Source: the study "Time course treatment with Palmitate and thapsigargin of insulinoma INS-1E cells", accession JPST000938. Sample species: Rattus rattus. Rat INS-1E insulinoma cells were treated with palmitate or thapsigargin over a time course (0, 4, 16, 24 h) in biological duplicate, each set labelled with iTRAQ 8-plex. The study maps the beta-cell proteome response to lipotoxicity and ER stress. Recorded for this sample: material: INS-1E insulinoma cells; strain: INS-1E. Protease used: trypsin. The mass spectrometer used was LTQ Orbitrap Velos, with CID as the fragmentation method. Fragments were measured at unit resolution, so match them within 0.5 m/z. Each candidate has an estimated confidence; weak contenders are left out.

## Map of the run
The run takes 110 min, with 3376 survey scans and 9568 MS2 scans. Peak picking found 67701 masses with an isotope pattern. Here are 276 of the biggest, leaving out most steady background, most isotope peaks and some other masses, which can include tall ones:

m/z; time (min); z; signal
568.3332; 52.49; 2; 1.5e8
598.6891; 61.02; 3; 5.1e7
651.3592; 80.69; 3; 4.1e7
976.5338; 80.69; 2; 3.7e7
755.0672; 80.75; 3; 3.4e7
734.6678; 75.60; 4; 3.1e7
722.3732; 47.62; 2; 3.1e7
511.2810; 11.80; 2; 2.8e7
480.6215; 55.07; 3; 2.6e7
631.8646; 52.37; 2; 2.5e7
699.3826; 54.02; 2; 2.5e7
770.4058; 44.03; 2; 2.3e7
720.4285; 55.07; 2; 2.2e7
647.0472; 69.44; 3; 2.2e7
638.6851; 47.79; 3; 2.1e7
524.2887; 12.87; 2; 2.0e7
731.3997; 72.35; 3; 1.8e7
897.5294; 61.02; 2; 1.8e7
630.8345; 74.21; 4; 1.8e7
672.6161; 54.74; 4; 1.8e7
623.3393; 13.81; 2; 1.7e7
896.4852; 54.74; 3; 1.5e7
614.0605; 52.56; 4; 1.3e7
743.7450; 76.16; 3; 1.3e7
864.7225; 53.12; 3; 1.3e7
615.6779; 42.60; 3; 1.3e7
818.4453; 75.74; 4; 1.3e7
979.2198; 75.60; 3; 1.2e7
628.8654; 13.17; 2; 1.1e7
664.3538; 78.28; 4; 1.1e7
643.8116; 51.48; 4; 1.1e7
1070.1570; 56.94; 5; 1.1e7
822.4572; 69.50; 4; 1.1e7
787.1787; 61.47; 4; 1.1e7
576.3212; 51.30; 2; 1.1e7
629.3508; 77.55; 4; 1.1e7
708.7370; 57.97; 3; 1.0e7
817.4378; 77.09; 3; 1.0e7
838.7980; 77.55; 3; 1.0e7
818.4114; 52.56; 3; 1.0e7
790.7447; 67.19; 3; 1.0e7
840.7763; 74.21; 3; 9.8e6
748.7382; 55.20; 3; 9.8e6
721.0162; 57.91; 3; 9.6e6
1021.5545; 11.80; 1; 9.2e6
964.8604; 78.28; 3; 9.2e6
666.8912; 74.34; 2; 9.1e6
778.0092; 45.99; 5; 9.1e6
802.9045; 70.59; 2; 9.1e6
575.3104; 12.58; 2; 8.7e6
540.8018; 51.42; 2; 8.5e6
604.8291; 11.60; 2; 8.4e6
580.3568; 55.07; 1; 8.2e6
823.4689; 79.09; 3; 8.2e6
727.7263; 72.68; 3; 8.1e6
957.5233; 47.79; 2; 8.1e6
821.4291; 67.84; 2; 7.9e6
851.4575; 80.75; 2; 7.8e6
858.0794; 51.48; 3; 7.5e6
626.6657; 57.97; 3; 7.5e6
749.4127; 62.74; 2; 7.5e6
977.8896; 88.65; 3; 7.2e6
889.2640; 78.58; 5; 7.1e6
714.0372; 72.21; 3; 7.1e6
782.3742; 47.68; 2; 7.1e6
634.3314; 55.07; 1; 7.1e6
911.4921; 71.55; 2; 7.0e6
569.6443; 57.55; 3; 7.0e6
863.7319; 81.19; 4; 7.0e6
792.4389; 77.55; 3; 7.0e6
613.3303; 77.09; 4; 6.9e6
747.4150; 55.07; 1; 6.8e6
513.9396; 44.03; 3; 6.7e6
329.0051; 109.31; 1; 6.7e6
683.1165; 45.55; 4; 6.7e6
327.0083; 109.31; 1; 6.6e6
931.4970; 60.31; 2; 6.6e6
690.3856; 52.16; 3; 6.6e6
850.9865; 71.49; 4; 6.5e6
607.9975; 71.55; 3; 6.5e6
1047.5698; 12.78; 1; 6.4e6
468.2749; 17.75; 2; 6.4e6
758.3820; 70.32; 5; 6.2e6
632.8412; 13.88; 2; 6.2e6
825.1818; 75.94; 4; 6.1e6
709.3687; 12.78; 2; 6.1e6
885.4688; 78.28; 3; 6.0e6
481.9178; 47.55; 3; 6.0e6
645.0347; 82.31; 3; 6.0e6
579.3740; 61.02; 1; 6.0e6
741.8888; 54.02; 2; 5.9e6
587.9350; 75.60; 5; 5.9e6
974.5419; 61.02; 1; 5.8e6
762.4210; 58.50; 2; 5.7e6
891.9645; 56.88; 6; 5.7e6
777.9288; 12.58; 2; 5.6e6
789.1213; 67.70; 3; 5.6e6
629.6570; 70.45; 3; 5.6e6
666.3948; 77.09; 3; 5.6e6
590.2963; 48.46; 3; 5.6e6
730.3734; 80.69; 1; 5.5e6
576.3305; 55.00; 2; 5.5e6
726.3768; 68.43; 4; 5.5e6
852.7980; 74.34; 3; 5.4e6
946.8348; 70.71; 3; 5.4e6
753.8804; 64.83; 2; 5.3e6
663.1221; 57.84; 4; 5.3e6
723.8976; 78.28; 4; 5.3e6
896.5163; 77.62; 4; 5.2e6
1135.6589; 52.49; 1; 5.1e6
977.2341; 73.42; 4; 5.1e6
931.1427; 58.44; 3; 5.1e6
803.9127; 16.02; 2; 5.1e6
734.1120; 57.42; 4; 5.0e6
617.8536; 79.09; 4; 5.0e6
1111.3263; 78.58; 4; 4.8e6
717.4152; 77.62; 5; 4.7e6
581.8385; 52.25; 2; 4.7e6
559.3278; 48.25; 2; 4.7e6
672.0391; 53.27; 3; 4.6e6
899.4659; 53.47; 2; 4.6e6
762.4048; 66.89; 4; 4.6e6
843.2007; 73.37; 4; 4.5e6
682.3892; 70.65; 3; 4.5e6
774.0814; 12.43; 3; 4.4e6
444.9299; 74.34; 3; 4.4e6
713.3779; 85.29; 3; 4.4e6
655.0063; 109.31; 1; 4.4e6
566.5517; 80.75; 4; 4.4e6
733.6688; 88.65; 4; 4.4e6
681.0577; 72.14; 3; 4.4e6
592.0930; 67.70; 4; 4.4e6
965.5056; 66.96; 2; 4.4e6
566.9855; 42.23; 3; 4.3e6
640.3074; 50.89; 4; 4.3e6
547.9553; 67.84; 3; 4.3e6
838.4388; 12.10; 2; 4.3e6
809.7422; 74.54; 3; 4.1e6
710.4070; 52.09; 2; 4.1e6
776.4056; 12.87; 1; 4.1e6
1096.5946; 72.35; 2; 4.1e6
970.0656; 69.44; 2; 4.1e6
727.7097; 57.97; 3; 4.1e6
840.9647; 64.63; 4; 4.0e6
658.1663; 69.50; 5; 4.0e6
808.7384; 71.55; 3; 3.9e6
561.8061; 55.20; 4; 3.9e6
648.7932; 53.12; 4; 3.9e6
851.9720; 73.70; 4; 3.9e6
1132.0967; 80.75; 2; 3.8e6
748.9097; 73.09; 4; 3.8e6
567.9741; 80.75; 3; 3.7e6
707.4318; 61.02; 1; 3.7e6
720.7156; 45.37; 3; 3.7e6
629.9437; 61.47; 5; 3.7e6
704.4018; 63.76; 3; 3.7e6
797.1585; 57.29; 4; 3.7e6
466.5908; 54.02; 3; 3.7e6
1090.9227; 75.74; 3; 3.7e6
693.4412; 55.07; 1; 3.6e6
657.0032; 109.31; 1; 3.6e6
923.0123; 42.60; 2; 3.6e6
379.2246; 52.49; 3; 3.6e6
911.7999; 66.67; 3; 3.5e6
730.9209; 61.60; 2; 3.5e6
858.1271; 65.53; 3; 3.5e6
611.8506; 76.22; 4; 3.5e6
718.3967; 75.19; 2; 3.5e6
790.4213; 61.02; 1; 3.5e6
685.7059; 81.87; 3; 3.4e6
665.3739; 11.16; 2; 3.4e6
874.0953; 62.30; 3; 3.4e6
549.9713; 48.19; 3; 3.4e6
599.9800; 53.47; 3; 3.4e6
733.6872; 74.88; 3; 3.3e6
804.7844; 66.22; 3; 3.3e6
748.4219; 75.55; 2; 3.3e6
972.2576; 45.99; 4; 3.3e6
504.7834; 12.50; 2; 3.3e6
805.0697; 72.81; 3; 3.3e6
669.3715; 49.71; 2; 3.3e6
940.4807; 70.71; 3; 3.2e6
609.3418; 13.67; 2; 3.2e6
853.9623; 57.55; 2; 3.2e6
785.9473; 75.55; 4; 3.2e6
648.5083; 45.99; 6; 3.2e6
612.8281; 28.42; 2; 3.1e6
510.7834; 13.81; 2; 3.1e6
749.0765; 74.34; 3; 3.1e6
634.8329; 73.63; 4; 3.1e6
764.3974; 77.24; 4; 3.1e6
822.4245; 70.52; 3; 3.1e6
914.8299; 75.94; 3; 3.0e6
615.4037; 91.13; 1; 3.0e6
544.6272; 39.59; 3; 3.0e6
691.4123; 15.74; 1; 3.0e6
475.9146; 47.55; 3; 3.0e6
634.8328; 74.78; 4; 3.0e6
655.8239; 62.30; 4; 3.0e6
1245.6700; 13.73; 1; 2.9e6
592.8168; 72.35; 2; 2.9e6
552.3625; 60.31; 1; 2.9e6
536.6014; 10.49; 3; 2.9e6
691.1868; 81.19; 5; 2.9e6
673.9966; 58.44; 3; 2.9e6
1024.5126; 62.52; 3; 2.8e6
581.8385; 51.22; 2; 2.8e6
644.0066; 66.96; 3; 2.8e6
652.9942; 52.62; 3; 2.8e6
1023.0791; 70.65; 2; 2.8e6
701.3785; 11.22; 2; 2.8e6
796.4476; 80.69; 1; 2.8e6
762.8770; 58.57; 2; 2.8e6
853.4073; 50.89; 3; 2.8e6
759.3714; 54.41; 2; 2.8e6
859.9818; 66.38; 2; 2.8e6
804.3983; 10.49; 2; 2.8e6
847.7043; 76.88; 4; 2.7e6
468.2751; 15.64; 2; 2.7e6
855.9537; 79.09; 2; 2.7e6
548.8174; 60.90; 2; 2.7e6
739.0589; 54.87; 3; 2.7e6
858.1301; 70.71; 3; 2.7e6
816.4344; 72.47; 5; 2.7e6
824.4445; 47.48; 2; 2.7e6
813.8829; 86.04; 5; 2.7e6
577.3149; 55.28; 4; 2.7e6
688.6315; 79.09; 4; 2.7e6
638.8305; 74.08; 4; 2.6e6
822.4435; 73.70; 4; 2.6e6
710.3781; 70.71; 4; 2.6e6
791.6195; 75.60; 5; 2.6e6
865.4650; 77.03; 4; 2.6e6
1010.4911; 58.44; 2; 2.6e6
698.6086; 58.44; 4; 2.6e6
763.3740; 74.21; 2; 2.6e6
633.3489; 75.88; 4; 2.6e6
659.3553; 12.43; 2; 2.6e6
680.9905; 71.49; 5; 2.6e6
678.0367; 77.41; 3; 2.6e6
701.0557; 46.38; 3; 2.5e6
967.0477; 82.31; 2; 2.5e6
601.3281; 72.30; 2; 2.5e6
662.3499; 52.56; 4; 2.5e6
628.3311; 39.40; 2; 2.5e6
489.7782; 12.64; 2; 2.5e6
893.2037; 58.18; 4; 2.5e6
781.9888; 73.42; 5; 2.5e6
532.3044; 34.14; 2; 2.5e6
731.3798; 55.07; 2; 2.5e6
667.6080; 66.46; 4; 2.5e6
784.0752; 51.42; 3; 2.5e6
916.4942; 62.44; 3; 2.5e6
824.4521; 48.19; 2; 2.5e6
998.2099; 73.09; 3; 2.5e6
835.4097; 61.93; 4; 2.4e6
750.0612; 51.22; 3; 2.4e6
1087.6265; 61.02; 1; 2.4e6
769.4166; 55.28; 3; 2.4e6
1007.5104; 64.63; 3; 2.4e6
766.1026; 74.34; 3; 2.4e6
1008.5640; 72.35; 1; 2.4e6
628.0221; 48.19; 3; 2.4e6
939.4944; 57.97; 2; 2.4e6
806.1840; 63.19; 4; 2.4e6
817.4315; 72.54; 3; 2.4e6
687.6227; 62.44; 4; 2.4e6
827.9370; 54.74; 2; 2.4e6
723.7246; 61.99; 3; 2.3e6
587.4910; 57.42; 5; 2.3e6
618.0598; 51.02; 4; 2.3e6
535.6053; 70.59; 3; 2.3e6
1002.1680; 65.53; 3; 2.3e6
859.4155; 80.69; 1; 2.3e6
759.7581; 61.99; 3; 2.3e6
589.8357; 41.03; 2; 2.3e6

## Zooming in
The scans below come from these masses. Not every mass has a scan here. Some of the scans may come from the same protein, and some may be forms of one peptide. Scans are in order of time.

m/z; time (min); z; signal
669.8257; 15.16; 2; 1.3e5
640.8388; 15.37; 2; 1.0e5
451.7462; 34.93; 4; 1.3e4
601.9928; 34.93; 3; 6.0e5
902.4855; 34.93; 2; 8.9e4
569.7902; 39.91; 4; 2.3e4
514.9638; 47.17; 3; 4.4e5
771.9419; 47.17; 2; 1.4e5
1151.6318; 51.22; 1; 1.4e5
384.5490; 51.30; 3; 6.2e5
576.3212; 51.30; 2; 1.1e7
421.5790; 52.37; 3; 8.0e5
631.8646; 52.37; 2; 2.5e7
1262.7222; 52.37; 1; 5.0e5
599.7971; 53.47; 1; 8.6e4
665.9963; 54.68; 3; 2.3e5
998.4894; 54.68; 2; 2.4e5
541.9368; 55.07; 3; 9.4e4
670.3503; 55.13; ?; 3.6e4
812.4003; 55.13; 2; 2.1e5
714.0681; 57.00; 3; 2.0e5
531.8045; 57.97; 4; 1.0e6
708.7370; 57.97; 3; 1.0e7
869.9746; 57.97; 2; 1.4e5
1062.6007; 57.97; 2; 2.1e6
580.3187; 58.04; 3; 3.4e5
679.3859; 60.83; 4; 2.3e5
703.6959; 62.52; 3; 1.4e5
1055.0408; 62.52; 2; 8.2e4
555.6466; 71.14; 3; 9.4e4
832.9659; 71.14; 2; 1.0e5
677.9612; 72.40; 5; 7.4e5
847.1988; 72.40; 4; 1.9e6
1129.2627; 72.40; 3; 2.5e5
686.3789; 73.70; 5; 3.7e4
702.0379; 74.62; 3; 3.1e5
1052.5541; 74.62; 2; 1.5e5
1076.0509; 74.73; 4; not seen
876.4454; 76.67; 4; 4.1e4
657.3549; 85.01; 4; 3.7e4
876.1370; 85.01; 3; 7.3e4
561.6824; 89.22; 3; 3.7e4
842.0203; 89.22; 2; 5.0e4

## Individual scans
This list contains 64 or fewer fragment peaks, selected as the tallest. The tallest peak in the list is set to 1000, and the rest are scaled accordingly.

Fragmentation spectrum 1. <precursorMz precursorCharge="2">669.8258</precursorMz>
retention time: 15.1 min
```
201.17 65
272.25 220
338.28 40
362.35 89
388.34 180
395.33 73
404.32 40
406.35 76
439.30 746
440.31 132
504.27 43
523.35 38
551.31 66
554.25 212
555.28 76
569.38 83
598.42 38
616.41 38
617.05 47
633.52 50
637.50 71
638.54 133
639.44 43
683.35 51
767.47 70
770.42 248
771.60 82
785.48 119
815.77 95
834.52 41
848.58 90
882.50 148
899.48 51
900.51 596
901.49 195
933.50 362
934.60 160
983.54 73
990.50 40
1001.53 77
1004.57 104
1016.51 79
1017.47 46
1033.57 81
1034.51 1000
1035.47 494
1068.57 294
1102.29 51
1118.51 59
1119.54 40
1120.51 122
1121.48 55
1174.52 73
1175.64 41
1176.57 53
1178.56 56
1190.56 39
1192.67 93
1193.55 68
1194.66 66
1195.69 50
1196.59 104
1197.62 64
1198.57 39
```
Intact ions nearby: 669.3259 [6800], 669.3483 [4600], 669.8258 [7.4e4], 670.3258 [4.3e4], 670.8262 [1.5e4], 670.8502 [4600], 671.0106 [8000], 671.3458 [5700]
Peak assignments: 338.28 = y2, 439.30 = y3, 554.25 = y4, 683.35 = y5, 770.42 = y6, 933.50 = y7, 406.35 = b1, 569.38 = b2, 785.48 = b4, 900.51 = b5, 1001.53 = b6, 551.31 = b2-H2O, 638.54 = b3-H2O, 767.47 = b4-H2O, 882.50 = b5-H2O, 983.54 = b6-H2O, 440.31 = y3 iso1, 555.28 = y4 iso1, 771.60 = y6 iso1, 901.49 = b5 iso1, 934.60 = y7 iso1
Match: [iTRAQ8plex]-TYSEDTYR 99%
Source protein: Nuclear receptor subfamily 2 group C member 2 (Nr2c2, P55094, Rattus norvegicus)

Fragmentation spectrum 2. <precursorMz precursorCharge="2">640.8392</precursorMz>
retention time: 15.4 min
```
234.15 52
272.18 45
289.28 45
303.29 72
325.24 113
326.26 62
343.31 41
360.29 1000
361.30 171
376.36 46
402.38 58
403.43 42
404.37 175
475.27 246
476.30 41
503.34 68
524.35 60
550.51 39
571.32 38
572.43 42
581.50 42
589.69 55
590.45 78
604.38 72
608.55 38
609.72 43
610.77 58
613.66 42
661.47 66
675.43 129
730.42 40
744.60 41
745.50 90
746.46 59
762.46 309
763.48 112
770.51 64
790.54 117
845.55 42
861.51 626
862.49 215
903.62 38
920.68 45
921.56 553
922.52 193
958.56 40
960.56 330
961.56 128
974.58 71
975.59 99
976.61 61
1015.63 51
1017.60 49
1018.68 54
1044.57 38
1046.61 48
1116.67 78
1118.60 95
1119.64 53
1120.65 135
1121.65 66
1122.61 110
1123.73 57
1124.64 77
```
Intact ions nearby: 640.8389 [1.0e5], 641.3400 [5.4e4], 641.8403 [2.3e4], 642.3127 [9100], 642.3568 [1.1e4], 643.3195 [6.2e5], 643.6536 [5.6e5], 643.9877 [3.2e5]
Peak assignments: nothing assigned
Match: none found

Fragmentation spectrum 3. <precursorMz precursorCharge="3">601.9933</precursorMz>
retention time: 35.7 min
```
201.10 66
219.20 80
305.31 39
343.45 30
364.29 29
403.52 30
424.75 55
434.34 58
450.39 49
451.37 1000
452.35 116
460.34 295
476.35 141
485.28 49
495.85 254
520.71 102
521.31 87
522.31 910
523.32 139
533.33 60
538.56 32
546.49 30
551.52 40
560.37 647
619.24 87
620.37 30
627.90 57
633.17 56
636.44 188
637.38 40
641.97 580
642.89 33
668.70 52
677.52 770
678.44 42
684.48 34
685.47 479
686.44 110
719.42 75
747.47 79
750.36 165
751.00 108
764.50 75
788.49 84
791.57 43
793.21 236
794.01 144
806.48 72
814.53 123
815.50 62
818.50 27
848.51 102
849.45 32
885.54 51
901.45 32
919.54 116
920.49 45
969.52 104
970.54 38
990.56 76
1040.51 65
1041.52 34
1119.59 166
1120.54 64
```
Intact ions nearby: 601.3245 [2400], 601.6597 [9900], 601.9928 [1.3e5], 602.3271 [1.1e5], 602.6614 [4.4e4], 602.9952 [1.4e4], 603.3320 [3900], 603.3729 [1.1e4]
Peak assignments: 451.37 = y1, 522.31 = y2, 636.44 = y3, 764.50 = y4, 685.47 = y10++, 533.33 = b2, 719.42 = b4, 806.48 = b5, 969.52 = b6, 485.28 = b6++, 1040.51 = b7, 520.71 = b7++, 641.97 = b9++, 677.52 = b10++, 747.47 = y4-NH3, 788.49 = b5-H2O, 476.35 = b6-H2O++, 452.35 = y1 iso1, 523.32 = y2 iso1, 637.38 = y3 iso1, 970.54 = b6 iso1, 1041.52 = b7 iso1
Match: [iTRAQ8plex]-EVADSYAQNAK[iTRAQ8plex] 99%
Source protein: STING ER exit protein (Steep1, A0A0U1RS26, Rattus norvegicus)

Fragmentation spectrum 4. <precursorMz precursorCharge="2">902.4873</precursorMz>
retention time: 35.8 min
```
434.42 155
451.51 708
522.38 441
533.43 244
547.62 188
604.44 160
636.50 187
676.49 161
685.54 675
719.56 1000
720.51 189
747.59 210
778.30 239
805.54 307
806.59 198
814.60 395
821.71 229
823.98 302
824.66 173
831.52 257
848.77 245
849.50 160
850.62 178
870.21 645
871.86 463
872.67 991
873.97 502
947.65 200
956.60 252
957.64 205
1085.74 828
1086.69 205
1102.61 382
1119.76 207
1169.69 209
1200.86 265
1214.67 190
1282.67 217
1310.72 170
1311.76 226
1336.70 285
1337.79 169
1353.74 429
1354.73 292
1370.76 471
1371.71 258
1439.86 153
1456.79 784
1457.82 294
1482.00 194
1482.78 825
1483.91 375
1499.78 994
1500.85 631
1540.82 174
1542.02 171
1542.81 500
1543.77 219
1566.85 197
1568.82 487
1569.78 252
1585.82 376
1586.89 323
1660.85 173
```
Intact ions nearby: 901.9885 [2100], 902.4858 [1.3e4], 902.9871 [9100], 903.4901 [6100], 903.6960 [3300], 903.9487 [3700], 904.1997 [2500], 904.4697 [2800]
Same neutral mass as scan 3, in a different charge state and at about the same time. The peaks in common include scan 3's b2, b4, y1, y2 and y3.
Peak assignments: 451.51 = y1, 522.38 = y2, 636.50 = y3, 1085.74 = y7, 1200.86 = y8, 1370.76 = y10, 434.42 = b1, 533.43 = b2, 604.44 = b3, 719.56 = b4, 1282.67 = b9, 1353.74 = b10, 747.59 = y4-NH3, 1336.70 = b10-NH3, 720.51 = b4 iso1, 1086.69 = y7 iso1, 1337.79 = b10-NH3 iso1, 1354.73 = b10 iso1, 1371.71 = y10 iso1
Match: [iTRAQ8plex]-EVADSYAQNAK[iTRAQ8plex] 99%
Source protein: STING ER exit protein (Steep1, A0A0U1RS26, Rattus norvegicus)

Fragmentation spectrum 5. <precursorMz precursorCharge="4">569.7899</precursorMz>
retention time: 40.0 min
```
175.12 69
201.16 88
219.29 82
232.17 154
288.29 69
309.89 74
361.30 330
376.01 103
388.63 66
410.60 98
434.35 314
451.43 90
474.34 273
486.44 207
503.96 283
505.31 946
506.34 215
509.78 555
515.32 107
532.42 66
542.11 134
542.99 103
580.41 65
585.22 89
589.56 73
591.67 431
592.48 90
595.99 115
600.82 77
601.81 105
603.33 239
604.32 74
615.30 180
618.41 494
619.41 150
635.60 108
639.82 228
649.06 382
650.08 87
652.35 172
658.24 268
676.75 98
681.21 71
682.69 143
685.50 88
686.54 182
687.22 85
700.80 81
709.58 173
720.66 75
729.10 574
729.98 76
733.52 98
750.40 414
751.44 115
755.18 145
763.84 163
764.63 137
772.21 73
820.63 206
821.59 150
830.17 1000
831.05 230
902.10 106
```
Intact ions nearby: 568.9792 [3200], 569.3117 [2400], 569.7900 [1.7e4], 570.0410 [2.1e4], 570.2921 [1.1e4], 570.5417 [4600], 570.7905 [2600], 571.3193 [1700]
Peak assignments: 175.12 = y1, 232.17 = y2, 361.30 = y3, 474.34 = y4, 603.33 = y5, 750.40 = y6, 649.06 = y8++, 729.10 = y9++, 830.17 = y11++, 434.35 = b1, 505.31 = b2, 618.41 = b3, 309.89 = b3++, 733.52 = b4, 902.10 = b10++, 591.67 = y12+++ or y7++, 506.34 = b2 iso1, 604.32 = y5 iso1, 619.41 = b3 iso1, 751.44 = y6 iso1
Match: [iTRAQ8plex]-EALN[Deamidated]SC[Carbamidomethyl]NK[iTRAQ8plex]M[Oxidation]EIEGR 90% or [iTRAQ8plex]-EALNSC[Carbamidomethyl]N[Deamidated]K[iTRAQ8plex]M[Oxidation]EIEGR 5%
Source protein: Nucleolin (Ncl, P13383, Rattus norvegicus)

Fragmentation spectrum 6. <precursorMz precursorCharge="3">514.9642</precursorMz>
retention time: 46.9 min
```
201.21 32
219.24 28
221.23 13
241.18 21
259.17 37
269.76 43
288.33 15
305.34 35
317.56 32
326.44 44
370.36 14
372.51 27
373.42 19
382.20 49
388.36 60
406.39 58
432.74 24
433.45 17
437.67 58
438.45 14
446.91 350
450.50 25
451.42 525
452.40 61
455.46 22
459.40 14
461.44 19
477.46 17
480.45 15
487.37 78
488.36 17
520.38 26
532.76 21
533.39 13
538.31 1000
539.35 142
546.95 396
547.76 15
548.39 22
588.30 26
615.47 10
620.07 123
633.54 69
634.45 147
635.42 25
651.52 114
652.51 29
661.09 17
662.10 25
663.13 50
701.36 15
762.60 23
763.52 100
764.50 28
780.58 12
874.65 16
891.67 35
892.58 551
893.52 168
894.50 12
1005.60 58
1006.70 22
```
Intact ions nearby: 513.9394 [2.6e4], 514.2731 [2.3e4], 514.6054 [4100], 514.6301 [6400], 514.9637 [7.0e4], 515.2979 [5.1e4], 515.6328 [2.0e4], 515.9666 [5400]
Peak assignments: 451.42 = y1, 538.31 = y2, 269.76 = y2++, 651.52 = y3, 326.44 = y3++, 780.58 = y4, 455.46 = y5++, 406.39 = b1, 634.45 = b3, 763.52 = b4, 892.58 = b5, 446.91 = b5++, 1005.60 = b6, 546.95 = b7++, 633.54 = y3-H2O, 487.37 = b2-H2O, 452.40 = y1 iso1, 488.36 = b2-H2O iso1, 539.35 = y2 iso1, 635.42 = b3 iso1, 652.51 = y3 iso1, 764.50 = b4 iso1, 893.52 = b5 iso1, 1006.70 = b6 iso1
Match: [iTRAQ8plex]-TVEEELSK[iTRAQ8plex] 99%
Source protein: Protein phosphatase inhibitor 2 (Ppp1r2, P50411, Rattus norvegicus)

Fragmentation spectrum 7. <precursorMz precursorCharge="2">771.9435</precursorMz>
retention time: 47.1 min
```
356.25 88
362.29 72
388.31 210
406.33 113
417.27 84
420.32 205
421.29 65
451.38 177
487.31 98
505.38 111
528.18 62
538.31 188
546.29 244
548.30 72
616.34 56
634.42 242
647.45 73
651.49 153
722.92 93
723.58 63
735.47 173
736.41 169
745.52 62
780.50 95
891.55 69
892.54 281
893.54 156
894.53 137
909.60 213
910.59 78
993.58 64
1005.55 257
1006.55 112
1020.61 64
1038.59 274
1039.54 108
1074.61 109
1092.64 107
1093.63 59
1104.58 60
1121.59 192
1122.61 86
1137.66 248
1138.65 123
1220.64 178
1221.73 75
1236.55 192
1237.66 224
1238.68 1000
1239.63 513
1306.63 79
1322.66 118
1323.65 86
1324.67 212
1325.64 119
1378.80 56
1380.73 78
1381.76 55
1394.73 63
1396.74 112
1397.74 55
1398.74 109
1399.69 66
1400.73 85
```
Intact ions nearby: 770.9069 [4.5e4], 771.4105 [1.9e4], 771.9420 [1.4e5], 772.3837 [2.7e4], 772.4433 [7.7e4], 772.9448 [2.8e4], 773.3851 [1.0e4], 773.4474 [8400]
The same neutral mass as scan 6, in a different charge state and at about the same time. Shared peaks include scan 6's b1, b3, b5, b6, y1, y2, y3 and y4.
Peak assignments: 451.38 = y1, 538.31 = y2, 651.49 = y3, 780.50 = y4, 909.60 = y5, 1038.59 = y6, 1137.66 = y7, 406.33 = b1, 505.38 = b2, 634.42 = b3, 892.54 = b5, 1005.55 = b6, 1092.64 = b7, 891.55 = y5-H2O, 1020.61 = y6-H2O, 487.31 = b2-H2O, 616.34 = b3-H2O, 745.52 = b4-H2O, 1074.61 = b7-H2O, 735.47 = a4, 893.54 = b5 iso1, 910.59 = y5 iso1, 1006.55 = b6 iso1, 1039.54 = y6 iso1, 1093.63 = b7 iso1, 1138.65 = y7 iso1
Match: [iTRAQ8plex]-TVEEELSK[iTRAQ8plex] 99%
Source protein: Protein phosphatase inhibitor 2 (Ppp1r2, P50411, Rattus norvegicus)

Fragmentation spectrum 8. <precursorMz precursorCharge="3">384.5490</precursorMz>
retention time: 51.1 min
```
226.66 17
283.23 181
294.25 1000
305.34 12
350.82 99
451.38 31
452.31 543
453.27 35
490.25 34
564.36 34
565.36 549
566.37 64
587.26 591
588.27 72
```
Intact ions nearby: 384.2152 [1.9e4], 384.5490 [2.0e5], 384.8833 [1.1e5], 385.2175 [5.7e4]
Peak assignments: 490.25 = y4, 587.26 = y5, 294.25 = y5++, 350.82 = y6++, 452.31 = b1, 565.36 = b2, 283.23 = b2++, 453.27 = b1 iso1, 566.37 = b2 iso1, 588.27 = y5 iso1
Match: [iTRAQ8plex]-FLPDEAR 98%
Source protein: NADH dehydrogenase [ubiquinone] 1 subunit C2 (Ndufc2, A6I691, Rattus norvegicus)

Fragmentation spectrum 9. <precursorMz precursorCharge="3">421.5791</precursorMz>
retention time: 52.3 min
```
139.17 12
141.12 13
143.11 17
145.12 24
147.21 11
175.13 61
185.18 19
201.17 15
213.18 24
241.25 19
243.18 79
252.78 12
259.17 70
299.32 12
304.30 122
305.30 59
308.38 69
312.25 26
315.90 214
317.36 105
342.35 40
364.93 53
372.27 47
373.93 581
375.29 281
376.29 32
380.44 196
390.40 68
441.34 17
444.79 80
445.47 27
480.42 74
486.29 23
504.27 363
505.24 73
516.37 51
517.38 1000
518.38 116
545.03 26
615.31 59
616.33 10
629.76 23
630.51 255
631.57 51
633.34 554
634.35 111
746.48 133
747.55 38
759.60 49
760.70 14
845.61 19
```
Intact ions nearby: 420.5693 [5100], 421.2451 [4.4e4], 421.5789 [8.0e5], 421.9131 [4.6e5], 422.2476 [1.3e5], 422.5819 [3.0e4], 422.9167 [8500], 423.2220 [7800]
Peak assignments: 175.13 = y1, 304.30 = y2, 375.29 = y3, 504.27 = y4, 633.34 = y5, 317.36 = y5++, 746.48 = y6, 373.93 = y6++, 517.38 = b2, 630.51 = b3, 315.90 = b3++, 759.60 = b4, 380.44 = b4++, 444.79 = b5++, 480.42 = b6++, 545.03 = b7++, 486.29 = y4-H2O, 615.31 = y5-H2O, 390.40 = a1, 376.29 = y3 iso1, 505.24 = y4 iso1, 518.38 = b2 iso1, 616.33 = y5-H2O iso1, 631.57 = b3 iso1, 634.35 = y5 iso1, 747.55 = y6 iso1, 760.70 = b4 iso1
Match: [iTRAQ8plex]-LVIEEAER 99%
Source protein: T-complex protein 1 subunit delta (Cct4, Q7TPB1, Rattus norvegicus)

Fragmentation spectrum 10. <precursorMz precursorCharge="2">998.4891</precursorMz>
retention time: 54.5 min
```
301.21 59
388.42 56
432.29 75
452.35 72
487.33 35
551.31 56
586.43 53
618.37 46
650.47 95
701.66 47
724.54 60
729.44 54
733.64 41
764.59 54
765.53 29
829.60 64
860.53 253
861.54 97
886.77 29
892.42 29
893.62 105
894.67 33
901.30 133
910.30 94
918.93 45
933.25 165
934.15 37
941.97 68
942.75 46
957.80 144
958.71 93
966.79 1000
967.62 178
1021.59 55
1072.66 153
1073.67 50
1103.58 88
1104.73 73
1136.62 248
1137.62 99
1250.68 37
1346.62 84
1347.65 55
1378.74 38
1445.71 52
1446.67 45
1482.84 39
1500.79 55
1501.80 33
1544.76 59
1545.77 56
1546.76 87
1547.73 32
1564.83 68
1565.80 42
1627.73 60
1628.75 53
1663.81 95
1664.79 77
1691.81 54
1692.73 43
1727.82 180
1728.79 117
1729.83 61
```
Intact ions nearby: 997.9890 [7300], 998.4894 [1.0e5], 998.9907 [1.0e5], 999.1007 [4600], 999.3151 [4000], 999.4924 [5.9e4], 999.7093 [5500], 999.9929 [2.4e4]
Peak assignments: 432.29 = y3, 618.37 = y5, 860.53 = y8, 1103.58 = y11, 1346.62 = y13, 1445.71 = y14, 1544.76 = y15, 452.35 = b1, 551.31 = b2, 650.47 = b3, 764.59 = b4, 893.62 = b5, 1021.59 = b7, 1136.62 = b8, 1250.68 = b10, 1378.74 = b11, 1564.83 = b13, 1727.82 = b14, 933.25 = b15++, 729.44 = y6-NH3, 1546.76 = b13-H2O, 765.53 = b4 iso1, 861.54 = y8 iso1, 894.67 = b5 iso1, 1104.73 = y11 iso1, 1137.62 = b8 iso1, 1347.65 = y13 iso1, 1446.67 = y14 iso1, 1545.77 = y15 iso1, 1565.80 = b13 iso1, 1728.79 = b14 iso1
Match: [iTRAQ8plex]-M[Oxidation]VVNEGADGGQSVYHI 99%
Source protein: Adenosine 5'-monophosphoramidase HINT1 (Hint1, P62959, Rattus norvegicus)

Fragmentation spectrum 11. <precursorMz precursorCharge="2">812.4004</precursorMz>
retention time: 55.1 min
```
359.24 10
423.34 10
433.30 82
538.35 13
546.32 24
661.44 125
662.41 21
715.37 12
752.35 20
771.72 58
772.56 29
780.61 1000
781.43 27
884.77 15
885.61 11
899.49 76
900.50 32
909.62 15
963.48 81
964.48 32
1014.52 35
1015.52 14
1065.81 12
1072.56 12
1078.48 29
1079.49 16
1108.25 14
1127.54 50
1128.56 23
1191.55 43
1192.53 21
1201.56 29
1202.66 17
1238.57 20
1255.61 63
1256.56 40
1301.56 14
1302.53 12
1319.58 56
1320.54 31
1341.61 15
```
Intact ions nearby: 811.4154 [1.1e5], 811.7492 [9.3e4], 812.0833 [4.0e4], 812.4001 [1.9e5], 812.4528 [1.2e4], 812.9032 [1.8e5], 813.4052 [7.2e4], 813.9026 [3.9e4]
Peak assignments: 963.48 = y7, 1078.48 = y8, 1191.55 = y9, 433.30 = b1, 546.32 = b2, 661.44 = b3, 1072.56 = b6, 1201.56 = b7, 780.61 = a4, 662.41 = b3 iso1, 964.48 = y7 iso1, 1079.49 = y8 iso1, 1192.53 = y9 iso1, 1202.66 = b7 iso1
Match: [iTRAQ8plex]-QLDFTYEM[Oxidation]TR 99%
Source protein: WD repeat-containing protein 81 (Wdr81, D4A929, Rattus norvegicus)

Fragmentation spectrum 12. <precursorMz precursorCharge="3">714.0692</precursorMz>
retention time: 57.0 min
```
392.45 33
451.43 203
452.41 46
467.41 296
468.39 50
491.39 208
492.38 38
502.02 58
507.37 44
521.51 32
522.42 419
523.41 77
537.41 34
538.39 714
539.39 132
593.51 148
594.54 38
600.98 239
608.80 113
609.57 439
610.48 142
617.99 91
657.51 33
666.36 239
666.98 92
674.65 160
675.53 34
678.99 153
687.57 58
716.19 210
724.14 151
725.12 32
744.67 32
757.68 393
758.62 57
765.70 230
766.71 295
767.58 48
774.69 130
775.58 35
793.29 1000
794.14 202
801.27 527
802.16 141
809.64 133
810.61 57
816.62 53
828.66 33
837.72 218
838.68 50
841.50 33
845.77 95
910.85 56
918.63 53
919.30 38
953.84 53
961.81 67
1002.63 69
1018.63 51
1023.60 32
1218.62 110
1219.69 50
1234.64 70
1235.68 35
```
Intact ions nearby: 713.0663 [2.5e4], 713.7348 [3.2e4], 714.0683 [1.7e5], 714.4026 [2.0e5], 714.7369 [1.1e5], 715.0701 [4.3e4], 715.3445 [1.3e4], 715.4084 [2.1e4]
Peak assignments: nothing assigned
Match: none found

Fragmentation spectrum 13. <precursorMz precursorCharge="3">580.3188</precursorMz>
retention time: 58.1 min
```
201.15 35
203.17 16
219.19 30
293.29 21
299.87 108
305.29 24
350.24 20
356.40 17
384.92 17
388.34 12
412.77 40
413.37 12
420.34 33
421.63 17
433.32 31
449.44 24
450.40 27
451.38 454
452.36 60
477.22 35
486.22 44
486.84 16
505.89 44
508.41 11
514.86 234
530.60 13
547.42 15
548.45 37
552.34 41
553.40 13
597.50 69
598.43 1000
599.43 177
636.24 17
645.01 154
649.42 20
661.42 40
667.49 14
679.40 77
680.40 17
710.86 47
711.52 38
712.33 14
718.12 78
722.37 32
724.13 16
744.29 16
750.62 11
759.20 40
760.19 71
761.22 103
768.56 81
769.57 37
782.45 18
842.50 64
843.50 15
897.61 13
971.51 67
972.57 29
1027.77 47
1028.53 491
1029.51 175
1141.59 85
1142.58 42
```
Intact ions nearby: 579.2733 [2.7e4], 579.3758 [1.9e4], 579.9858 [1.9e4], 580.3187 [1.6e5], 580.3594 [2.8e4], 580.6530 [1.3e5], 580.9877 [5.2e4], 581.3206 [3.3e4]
Peak assignments: 451.38 = y1, 598.43 = y2, 299.87 = y2++, 711.52 = y3, 768.56 = y4, 897.61 = y5, 420.34 = b1, 679.40 = b4, 842.50 = b5, 971.51 = b6, 486.22 = b6++, 1028.53 = b7, 514.86 = b7++, 1141.59 = b8, 645.01 = b9++, 433.32 = y1-H2O, 661.42 = b4-H2O, 412.77 = b5-H2O++, 505.89 = b7-H2O++, 452.36 = y1 iso1, 599.43 = y2 iso1, 680.40 = b4 iso1, 712.33 = y3 iso1, 769.57 = y4 iso1, 843.50 = b5 iso1, 972.57 = b6 iso1, 1029.51 = b7 iso1, 1142.58 = b8 iso1
Match: [iTRAQ8plex]-N[Deamidated]GTTYEGIFK[iTRAQ8plex] 99%
Source protein: Ataxin 2-like (Atxn2l, A0A0G2JYE0, Rattus norvegicus)

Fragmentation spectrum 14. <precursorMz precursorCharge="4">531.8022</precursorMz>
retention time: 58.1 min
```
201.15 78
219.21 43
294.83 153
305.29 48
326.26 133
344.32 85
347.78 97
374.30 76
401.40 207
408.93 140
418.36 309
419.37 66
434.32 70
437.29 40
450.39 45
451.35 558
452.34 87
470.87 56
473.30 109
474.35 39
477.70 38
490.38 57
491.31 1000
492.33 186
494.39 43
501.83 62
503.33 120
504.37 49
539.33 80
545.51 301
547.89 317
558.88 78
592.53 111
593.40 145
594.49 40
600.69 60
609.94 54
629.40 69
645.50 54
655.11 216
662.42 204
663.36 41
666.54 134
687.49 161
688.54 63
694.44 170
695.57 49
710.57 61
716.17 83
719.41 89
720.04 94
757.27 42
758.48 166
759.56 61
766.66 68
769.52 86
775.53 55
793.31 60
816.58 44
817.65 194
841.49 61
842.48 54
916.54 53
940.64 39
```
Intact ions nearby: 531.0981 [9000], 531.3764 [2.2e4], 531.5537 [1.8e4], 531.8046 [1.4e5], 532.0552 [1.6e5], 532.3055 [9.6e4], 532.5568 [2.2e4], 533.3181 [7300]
Peak assignments: 451.35 = y1, 593.40 = y3, 694.44 = y4, 347.78 = y4++, 655.11 = y10++, 719.41 = y11++, 817.65 = y13++, 491.31 = b2, 294.83 = b3++, 687.49 = b4, 344.32 = b4++, 816.58 = b5, 408.93 = b5++, 501.83 = b7++, 545.51 = b8++, 609.94 = b9++, 666.54 = b10++, 716.17 = b11++, 434.32 = y1-NH3, 775.53 = y5-H2O, 473.30 = b2-H2O, 452.34 = y1 iso1, 474.35 = b2-H2O iso1, 492.33 = b2 iso1, 594.49 = y3 iso1, 688.54 = b4 iso1, 695.57 = y4 iso1
Match: [iTRAQ8plex]-SVPVEGESELVTAAK[iTRAQ8plex] 99%
Source protein: General vesicular transport factor p115 (Uso1, P41542, Rattus norvegicus)

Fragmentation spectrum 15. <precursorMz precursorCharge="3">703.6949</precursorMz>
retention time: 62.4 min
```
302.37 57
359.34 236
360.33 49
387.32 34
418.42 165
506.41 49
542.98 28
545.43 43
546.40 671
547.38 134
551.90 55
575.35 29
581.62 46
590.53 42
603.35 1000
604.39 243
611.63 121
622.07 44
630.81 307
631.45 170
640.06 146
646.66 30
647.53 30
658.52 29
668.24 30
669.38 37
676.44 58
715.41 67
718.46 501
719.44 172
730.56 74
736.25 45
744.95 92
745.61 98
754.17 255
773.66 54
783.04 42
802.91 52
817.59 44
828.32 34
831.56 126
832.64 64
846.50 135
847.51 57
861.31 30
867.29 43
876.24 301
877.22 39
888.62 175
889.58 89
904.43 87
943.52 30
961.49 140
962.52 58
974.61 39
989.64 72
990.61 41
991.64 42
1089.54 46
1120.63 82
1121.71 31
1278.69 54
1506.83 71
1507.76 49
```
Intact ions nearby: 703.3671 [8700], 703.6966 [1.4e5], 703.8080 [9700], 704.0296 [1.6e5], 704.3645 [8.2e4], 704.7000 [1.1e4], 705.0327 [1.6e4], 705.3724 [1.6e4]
Peak assignments: 359.34 = y3, 506.41 = y4, 302.37 = y5++, 718.46 = y6, 831.56 = y7, 888.62 = y8, 989.64 = y9, 846.50 = y16++, 418.42 = b1, 546.40 = b2, 730.56 = b4, 817.59 = b5, 991.64 = b7, 1120.63 = b8, 611.63 = b9++, 1278.69 = b10, 640.06 = b10++, 1506.83 = b12, 754.17 = b12++, 876.24 = b14++, 974.61 = b7-NH3, 630.81 = b10-H2O++, 744.95 = b12-H2O++, 603.35 = y5 or y11++, 360.33 = y3 iso1, 547.38 = b2 iso1, 719.44 = y6 iso1, 832.64 = y7 iso1, 889.58 = y8 iso1, 990.61 = y9 iso1, 1121.71 = b8 iso1, 1507.76 = b12 iso1
Match: [iTRAQ8plex]-LQPSSSSETGLDPFPSR 99%
Source protein: Ataxin 2-like (Atxn2l, A0A0G2JYE0, Rattus norvegicus)

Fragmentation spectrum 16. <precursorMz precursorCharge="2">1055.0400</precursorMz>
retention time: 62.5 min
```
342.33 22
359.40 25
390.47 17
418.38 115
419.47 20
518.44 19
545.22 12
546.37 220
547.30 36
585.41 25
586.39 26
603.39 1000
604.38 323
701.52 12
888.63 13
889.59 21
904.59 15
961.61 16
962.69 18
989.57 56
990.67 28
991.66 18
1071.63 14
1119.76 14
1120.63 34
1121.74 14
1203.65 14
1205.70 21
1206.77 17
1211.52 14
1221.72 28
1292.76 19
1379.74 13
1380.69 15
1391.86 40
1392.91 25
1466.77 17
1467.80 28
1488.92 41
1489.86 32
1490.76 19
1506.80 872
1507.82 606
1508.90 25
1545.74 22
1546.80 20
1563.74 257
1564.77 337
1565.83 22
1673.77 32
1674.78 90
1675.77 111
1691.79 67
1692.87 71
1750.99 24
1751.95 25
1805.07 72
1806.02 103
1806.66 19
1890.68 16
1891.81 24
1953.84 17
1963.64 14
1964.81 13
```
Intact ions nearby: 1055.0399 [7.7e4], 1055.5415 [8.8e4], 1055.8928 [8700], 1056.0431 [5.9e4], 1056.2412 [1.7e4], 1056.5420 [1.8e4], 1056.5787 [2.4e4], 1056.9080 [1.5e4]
Same neutral mass as scan 15, in a different charge state and at about the same time. Shared peaks include scan 15's b1, b2, b8, b12, y3 and y9.
Peak assignments: 359.40 = y3, 603.39 = y5, 989.57 = y9, 1205.70 = y11, 1563.74 = y15, 1691.79 = y16, 418.38 = b1, 546.37 = b2, 904.59 = b6, 1120.63 = b8, 1221.72 = b9, 1391.86 = b11, 1506.80 = b12, 1750.99 = b14, 342.33 = y3-NH3, 585.41 = y5-H2O, 586.39 = y5-NH3, 1545.74 = y15-H2O, 1673.77 = y16-H2O, 1674.78 = y16-NH3, 1203.65 = b9-H2O, 1488.92 = b12-H2O, 518.44 = a2, 419.47 = b1 iso1, 547.30 = b2 iso1, 604.38 = y5 iso1, 990.67 = y9 iso1, 1121.74 = b8 iso1, 1206.77 = y11 iso1, 1392.91 = b11 iso1, 1507.82 = b12 iso1, 1675.77 = y16-NH3 iso1, 1692.87 = y16 iso1, 1751.95 = b14 iso1
Match: [iTRAQ8plex]-LQPSSSSETGLDPFPSR 99%
Source protein: Ataxin 2-like (Atxn2l, A0A0G2JYE0, Rattus norvegicus)

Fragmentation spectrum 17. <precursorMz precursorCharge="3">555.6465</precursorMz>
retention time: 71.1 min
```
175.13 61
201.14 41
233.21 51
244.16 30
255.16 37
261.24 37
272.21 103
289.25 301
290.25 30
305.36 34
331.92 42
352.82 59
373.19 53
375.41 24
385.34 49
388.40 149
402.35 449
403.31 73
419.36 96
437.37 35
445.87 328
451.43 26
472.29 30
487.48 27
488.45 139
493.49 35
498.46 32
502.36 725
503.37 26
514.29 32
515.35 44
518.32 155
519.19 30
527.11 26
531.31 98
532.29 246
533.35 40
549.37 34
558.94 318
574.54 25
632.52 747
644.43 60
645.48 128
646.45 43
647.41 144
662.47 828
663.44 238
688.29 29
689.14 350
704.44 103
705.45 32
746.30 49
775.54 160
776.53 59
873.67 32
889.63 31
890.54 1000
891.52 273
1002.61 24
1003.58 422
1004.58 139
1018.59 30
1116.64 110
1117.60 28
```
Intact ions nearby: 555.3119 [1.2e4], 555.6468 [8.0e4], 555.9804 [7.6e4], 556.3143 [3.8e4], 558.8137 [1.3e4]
Peak assignments: 175.13 = y1, 289.25 = y2, 402.35 = y3, 549.37 = y4, 662.47 = y5, 388.40 = y6++, 1018.59 = y9, 574.54 = y10++, 419.36 = b1, 518.32 = b2, 647.41 = b3, 704.44 = b4, 1003.58 = b7, 502.36 = b7++, 1116.64 = b8, 558.94 = b8++, 632.52 = b9++, 689.14 = b10++, 272.21 = y2-NH3, 385.34 = y3-NH3, 531.31 = y4-H2O, 532.29 = y4-NH3, 644.43 = y5-H2O, 645.48 = y5-NH3, 445.87 = y7++ or b6++, 775.54 = y6 or b5, 890.54 = y7 or b6, 403.31 = y3 iso1, 519.19 = b2 iso1, 533.35 = y4-NH3 iso1, 646.45 = y5-NH3 iso1, 663.44 = y5 iso1, 705.45 = b4 iso1, 1004.58 = b7 iso1, 1117.60 = b8 iso1
Match: [iTRAQ8plex]-NVEGADILFLNR 99%
Source protein: Chromodomain helicase DNA binding protein 9 (Chd9, A0A0G2JXQ2, Rattus norvegicus)

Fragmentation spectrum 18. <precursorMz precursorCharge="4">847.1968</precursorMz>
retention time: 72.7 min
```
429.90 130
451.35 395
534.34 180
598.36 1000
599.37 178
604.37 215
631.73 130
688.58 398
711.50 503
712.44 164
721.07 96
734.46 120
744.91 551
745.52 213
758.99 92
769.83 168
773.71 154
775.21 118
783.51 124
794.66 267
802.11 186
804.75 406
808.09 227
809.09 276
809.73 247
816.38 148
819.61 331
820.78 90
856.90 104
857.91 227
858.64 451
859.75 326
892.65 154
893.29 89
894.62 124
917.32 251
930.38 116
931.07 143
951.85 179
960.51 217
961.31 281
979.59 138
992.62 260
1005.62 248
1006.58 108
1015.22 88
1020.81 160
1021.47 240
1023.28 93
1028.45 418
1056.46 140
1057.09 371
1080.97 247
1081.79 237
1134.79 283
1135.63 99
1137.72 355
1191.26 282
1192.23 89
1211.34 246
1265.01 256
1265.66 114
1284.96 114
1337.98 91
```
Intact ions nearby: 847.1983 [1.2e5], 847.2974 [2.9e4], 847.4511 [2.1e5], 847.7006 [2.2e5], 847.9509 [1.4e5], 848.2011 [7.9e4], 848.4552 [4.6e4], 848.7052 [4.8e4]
Peak assignments: 451.35 = y1, 598.36 = y2, 711.50 = y3, 858.64 = y4, 429.90 = y4++, 1021.47 = y5, 1134.79 = y6, 604.37 = b3, 688.58 = b7++, 744.91 = b8++, 773.71 = b9++, 809.09 = b10++, 917.32 = b12++, 960.51 = b13++, 1265.01 = b18++, 599.37 = y2 iso1, 712.44 = y3 iso1, 1135.63 = y6 iso1
Match: [iTRAQ8plex]-GLEPEK[iTRAQ8plex]IIGATDSC[Carbamidomethyl]GDLM[Dioxidation]FLM[Oxidation]K[iTRAQ8plex] 90%
Source protein: Cbx5 protein (Cbx5, B2RYU7, Rattus norvegicus)

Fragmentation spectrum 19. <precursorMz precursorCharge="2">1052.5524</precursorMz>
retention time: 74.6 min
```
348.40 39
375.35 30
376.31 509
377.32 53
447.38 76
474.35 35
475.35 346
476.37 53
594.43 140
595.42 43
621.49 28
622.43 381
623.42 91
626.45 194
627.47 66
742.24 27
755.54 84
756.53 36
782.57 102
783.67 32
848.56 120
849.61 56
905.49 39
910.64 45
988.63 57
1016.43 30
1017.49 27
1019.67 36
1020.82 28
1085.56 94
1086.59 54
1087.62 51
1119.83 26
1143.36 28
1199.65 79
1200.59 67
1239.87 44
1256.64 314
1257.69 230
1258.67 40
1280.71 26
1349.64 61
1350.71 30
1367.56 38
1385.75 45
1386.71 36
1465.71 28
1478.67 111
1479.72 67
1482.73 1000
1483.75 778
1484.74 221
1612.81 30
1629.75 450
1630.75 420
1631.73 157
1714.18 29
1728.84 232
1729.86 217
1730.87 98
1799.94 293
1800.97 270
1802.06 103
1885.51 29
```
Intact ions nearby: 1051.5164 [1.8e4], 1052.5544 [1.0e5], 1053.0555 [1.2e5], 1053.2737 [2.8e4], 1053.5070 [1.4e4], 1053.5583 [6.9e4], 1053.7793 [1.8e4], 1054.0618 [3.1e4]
Peak assignments: 626.45 = y5, 755.54 = y6, 1199.65 = y9, 1256.64 = y10, 1385.75 = y11, 1482.73 = y12, 1629.75 = y13, 1728.84 = y14, 376.31 = b1, 475.35 = b2, 622.43 = b3, 848.56 = b5, 905.49 = b6, 1349.64 = b9, 1478.67 = b10, 1085.56 = y8-NH3, 1465.71 = y12-NH3, 1612.81 = y13-NH3, 1799.94 = b13-NH3, 348.40 = a1, 447.38 = a2, 594.43 = a3, 377.32 = b1 iso1, 476.37 = b2 iso1, 623.42 = b3 iso1, 627.47 = y5 iso1, 756.53 = y6 iso1, 849.61 = b5 iso1, 1086.59 = y8-NH3 iso1, 1200.59 = y9 iso1, 1257.69 = y10 iso1, 1350.71 = b9 iso1, 1386.71 = y11 iso1, 1479.72 = b10 iso1, 1483.75 = y12 iso1, 1630.75 = y13 iso1, 1729.86 = y14 iso1, 1800.97 = b13-NH3 iso1
Match: [iTRAQ8plex]-AVFPEGPW[Dioxidation]EEPLQLR 85%
Source protein: Arf-GAP with Rho-GAP domain, ANK repeat and PH domain-containing protein 1 (Arap1, A0A8I6AQA1, Rattus norvegicus)

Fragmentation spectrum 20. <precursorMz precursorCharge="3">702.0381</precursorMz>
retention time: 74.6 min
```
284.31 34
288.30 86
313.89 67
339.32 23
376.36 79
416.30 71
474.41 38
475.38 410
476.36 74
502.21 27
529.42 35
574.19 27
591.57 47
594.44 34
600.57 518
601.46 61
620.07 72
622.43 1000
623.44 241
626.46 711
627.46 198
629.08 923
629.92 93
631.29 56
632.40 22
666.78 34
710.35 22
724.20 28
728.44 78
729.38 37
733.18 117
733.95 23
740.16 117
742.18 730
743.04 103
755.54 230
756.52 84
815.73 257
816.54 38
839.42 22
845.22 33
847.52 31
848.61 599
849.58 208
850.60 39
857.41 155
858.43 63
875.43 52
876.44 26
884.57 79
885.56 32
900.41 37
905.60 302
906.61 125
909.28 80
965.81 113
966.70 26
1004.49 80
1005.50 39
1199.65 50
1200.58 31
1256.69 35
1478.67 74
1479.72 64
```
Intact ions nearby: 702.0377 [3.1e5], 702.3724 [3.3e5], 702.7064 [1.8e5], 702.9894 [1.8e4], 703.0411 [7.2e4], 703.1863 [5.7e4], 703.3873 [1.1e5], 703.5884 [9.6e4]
Same neutral mass as scan 19, in a different charge state and at about the same time. The peaks in common include scan 19's b3, b5, b6, b10, y5, y6, y9 and y10.
Peak assignments: 288.30 = y2, 416.30 = y3, 529.42 = y4, 626.46 = y5, 313.89 = y5++, 755.54 = y6, 884.57 = y7, 1199.65 = y9, 600.57 = y9++, 1256.69 = y10, 629.08 = y10++, 742.18 = y12++, 815.73 = y13++, 376.36 = b1, 475.38 = b2, 622.43 = b3, 848.61 = b5, 905.60 = b6, 1478.67 = b10, 740.16 = b10++, 845.22 = b12++, 909.28 = b13++, 965.81 = b14++, 733.18 = y12-H2O++, 594.44 = a3, 476.36 = b2 iso1, 623.44 = b3 iso1, 627.46 = y5 iso1, 756.52 = y6 iso1, 849.58 = b5 iso1, 885.56 = y7 iso1, 906.61 = b6 iso1, 1200.58 = y9 iso1, 1479.72 = b10 iso1
Match: [iTRAQ8plex]-AVFPEGPW[Dioxidation]EEPLQLR 90%
Source protein: Arf-GAP with Rho-GAP domain, ANK repeat and PH domain-containing protein 1 (Arap1, A0A8I6AQA1, Rattus norvegicus)

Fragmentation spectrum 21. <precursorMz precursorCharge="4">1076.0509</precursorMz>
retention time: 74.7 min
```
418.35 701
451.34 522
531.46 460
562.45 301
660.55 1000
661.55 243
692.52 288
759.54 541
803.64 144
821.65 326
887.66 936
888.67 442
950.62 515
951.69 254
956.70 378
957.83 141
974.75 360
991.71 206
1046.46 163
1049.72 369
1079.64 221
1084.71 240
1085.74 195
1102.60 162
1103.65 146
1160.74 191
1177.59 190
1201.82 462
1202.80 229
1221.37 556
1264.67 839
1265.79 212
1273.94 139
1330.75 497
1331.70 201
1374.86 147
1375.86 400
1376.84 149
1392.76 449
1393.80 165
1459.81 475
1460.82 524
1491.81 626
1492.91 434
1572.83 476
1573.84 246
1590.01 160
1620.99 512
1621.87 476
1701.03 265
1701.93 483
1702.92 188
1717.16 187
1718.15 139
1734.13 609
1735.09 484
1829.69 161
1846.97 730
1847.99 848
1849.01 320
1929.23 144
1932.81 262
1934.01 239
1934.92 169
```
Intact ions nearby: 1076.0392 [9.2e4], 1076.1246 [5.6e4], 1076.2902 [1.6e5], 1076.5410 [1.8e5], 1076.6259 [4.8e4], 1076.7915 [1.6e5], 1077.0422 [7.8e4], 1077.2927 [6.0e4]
Peak assignments: nothing assigned
Match: not identified

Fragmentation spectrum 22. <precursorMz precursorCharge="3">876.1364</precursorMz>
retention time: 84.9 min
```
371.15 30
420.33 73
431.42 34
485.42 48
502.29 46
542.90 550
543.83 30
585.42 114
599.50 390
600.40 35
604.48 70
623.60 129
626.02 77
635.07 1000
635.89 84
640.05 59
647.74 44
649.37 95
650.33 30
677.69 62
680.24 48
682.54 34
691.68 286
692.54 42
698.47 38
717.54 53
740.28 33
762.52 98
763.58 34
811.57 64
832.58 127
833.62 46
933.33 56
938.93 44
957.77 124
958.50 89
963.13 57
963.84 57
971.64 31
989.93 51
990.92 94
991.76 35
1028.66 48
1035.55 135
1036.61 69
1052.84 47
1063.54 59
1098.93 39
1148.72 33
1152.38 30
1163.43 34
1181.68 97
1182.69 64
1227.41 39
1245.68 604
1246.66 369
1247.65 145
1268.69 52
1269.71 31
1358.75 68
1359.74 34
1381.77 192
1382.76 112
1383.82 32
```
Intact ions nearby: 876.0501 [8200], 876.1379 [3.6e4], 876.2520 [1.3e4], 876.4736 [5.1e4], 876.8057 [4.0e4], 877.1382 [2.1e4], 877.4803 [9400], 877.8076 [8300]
Peak assignments: 431.42 = y3, 502.29 = y4, 649.37 = y5, 762.52 = y6, 1035.55 = y8, 1148.72 = y9, 1245.68 = y10, 623.60 = y10++, 1358.75 = y11, 420.33 = b1, 604.48 = b3, 717.54 = b4, 832.58 = b5, 542.90 = b7++, 599.50 = b8++, 1268.69 = b9, 635.07 = b9++, 1381.77 = b10, 691.68 = b10++, 650.33 = y5 iso1, 763.58 = y6 iso1, 833.62 = b5 iso1, 1036.61 = y8 iso1, 1246.66 = y10 iso1, 1269.71 = b9 iso1, 1359.74 = y11 iso1, 1382.76 = b10 iso1
Match: [iTRAQ8plex]-DALLDHDLALPLC[Carbamidomethyl]LLM[Oxidation]AQQR 99%
Source protein: THO complex subunit 2 (Thoc2, A0A0G2K8V3, Rattus norvegicus)

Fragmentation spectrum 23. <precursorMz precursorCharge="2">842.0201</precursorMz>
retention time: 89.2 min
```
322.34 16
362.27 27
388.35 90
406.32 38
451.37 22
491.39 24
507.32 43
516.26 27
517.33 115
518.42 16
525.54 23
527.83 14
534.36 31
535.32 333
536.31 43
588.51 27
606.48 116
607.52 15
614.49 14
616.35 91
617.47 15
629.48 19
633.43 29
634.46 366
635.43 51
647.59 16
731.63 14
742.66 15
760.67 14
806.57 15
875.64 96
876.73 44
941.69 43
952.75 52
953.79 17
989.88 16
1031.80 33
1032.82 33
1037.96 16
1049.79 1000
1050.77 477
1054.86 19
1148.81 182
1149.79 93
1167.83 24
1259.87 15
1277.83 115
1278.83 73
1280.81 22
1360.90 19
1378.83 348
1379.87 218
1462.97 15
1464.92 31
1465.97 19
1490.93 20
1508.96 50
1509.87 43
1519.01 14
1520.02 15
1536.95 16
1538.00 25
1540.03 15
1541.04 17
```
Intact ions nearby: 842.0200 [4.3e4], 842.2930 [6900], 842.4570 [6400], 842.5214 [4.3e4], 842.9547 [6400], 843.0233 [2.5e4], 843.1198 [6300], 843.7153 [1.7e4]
Peak assignments: 629.48 = y5, 952.75 = y8, 1049.79 = y9, 525.54 = y9++, 1148.81 = y10, 1277.83 = y11, 406.32 = b1, 535.32 = b2, 634.46 = b3, 941.69 = b6, 1167.83 = b8, 1280.81 = b9, 1508.96 = b11, 1031.80 = y9-H2O, 1032.82 = y9-NH3, 1259.87 = y11-H2O, 517.33 = b2-H2O, 616.35 = b3-H2O, 1490.93 = b11-H2O, 507.32 = a2, 606.48 = a3, 518.42 = b2-H2O iso1, 536.31 = b2 iso1, 617.47 = b3-H2O iso1, 635.43 = b3 iso1, 953.79 = y8 iso1, 1050.77 = y9 iso1, 1278.83 = y11 iso1, 1509.87 = b11 iso1
Match: [iTRAQ8plex]-TEVPPLLLILDR 99%
Source protein: Vacuolar protein sorting-associated protein 45 (Vps45, O08700, Rattus norvegicus)

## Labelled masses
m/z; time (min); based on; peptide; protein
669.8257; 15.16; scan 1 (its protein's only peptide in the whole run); [iTRAQ8plex]-TYSEDTYR; Nr2c2 (rests on one peptide)
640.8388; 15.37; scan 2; unknown; -
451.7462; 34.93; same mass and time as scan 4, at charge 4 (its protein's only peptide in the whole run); [iTRAQ8plex]-EVADSYAQNAK[iTRAQ8plex]; Steep1 (rests on one peptide)
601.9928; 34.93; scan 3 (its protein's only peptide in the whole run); [iTRAQ8plex]-EVADSYAQNAK[iTRAQ8plex]; Steep1 (rests on one peptide)
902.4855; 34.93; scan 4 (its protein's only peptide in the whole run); [iTRAQ8plex]-EVADSYAQNAK[iTRAQ8plex]; Steep1 (rests on one peptide)
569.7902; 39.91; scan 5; [iTRAQ8plex]-EALN[Deamidated]SC[Carbamidomethyl]NK[iTRAQ8plex]M[Oxidation]EIEGR (site uncertain); Ncl
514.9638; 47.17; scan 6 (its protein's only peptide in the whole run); [iTRAQ8plex]-TVEEELSK[iTRAQ8plex]; Ppp1r2 (rests on one peptide)
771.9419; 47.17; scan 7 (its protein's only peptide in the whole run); [iTRAQ8plex]-TVEEELSK[iTRAQ8plex]; Ppp1r2 (rests on one peptide)
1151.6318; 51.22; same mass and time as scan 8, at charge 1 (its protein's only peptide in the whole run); [iTRAQ8plex]-FLPDEAR; Ndufc2 (rests on one peptide)
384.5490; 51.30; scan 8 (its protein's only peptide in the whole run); [iTRAQ8plex]-FLPDEAR; Ndufc2 (rests on one peptide)
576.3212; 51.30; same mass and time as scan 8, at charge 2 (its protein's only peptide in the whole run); [iTRAQ8plex]-FLPDEAR; Ndufc2 (rests on one peptide)
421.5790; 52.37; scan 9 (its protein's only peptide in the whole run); [iTRAQ8plex]-LVIEEAER; Cct4 (rests on one peptide)
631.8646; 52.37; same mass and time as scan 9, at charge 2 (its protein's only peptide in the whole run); [iTRAQ8plex]-LVIEEAER; Cct4 (rests on one peptide)
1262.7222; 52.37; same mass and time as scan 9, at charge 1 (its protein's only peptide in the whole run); [iTRAQ8plex]-LVIEEAER; Cct4 (rests on one peptide)
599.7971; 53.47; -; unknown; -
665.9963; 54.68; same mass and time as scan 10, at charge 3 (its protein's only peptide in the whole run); [iTRAQ8plex]-M[Oxidation]VVNEGADGGQSVYHI; Hint1 (rests on one peptide)
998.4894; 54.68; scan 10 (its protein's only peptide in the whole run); [iTRAQ8plex]-M[Oxidation]VVNEGADGGQSVYHI; Hint1 (rests on one peptide)
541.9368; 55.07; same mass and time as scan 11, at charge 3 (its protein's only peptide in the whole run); [iTRAQ8plex]-QLDFTYEM[Oxidation]TR; Wdr81 (rests on one peptide)
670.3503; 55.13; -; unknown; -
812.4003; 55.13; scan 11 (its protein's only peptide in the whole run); [iTRAQ8plex]-QLDFTYEM[Oxidation]TR; Wdr81 (rests on one peptide)
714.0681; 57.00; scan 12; unknown; -
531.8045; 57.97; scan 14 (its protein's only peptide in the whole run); [iTRAQ8plex]-SVPVEGESELVTAAK[iTRAQ8plex]; Uso1 (rests on one peptide)
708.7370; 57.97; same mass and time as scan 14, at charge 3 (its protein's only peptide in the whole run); [iTRAQ8plex]-SVPVEGESELVTAAK[iTRAQ8plex]; Uso1 (rests on one peptide)
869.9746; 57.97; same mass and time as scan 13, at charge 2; [iTRAQ8plex]-N[Deamidated]GTTYEGIFK[iTRAQ8plex]; Atxn2l
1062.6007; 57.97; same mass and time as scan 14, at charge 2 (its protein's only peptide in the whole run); [iTRAQ8plex]-SVPVEGESELVTAAK[iTRAQ8plex]; Uso1 (rests on one peptide)
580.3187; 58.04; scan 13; [iTRAQ8plex]-N[Deamidated]GTTYEGIFK[iTRAQ8plex]; Atxn2l
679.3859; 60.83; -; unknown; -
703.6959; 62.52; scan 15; [iTRAQ8plex]-LQPSSSSETGLDPFPSR; Atxn2l
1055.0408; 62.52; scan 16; [iTRAQ8plex]-LQPSSSSETGLDPFPSR; Atxn2l
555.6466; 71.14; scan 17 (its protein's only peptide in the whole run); [iTRAQ8plex]-NVEGADILFLNR; Chd9 (rests on one peptide)
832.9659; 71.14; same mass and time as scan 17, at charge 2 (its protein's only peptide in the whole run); [iTRAQ8plex]-NVEGADILFLNR; Chd9 (rests on one peptide)
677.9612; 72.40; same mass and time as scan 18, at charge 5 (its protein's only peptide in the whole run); [iTRAQ8plex]-GLEPEK[iTRAQ8plex]IIGATDSC[Carbamidomethyl]GDLM[Dioxidation]FLM[Oxidation]K[iTRAQ8plex]; Cbx5 (rests on one peptide)
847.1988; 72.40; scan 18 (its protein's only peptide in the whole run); [iTRAQ8plex]-GLEPEK[iTRAQ8plex]IIGATDSC[Carbamidomethyl]GDLM[Dioxidation]FLM[Oxidation]K[iTRAQ8plex]; Cbx5 (rests on one peptide)
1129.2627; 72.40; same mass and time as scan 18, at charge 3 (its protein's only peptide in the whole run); [iTRAQ8plex]-GLEPEK[iTRAQ8plex]IIGATDSC[Carbamidomethyl]GDLM[Dioxidation]FLM[Oxidation]K[iTRAQ8plex]; Cbx5 (rests on one peptide)
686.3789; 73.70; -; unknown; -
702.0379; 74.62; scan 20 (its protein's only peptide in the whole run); [iTRAQ8plex]-AVFPEGPW[Dioxidation]EEPLQLR; Arap1 (rests on one peptide)
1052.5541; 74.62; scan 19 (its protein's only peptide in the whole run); [iTRAQ8plex]-AVFPEGPW[Dioxidation]EEPLQLR; Arap1 (rests on one peptide)
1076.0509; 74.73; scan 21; unknown; -
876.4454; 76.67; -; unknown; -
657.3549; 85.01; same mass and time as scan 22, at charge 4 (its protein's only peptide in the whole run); [iTRAQ8plex]-DALLDHDLALPLC[Carbamidomethyl]LLM[Oxidation]AQQR; Thoc2 (rests on one peptide)
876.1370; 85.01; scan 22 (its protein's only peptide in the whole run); [iTRAQ8plex]-DALLDHDLALPLC[Carbamidomethyl]LLM[Oxidation]AQQR; Thoc2 (rests on one peptide)
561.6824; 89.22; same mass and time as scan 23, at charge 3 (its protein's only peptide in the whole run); [iTRAQ8plex]-TEVPPLLLILDR; Vps45 (rests on one peptide)
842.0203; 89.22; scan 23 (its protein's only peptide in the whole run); [iTRAQ8plex]-TEVPPLLLILDR; Vps45 (rests on one peptide)

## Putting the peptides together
- Scans 13, 15 and 16: 2 peptides of Ataxin 2-like (Atxn2l, A0A0G2JYE0, Rattus norvegicus). These scans cover residues 139-148 and 551-567 of its 1096 residues.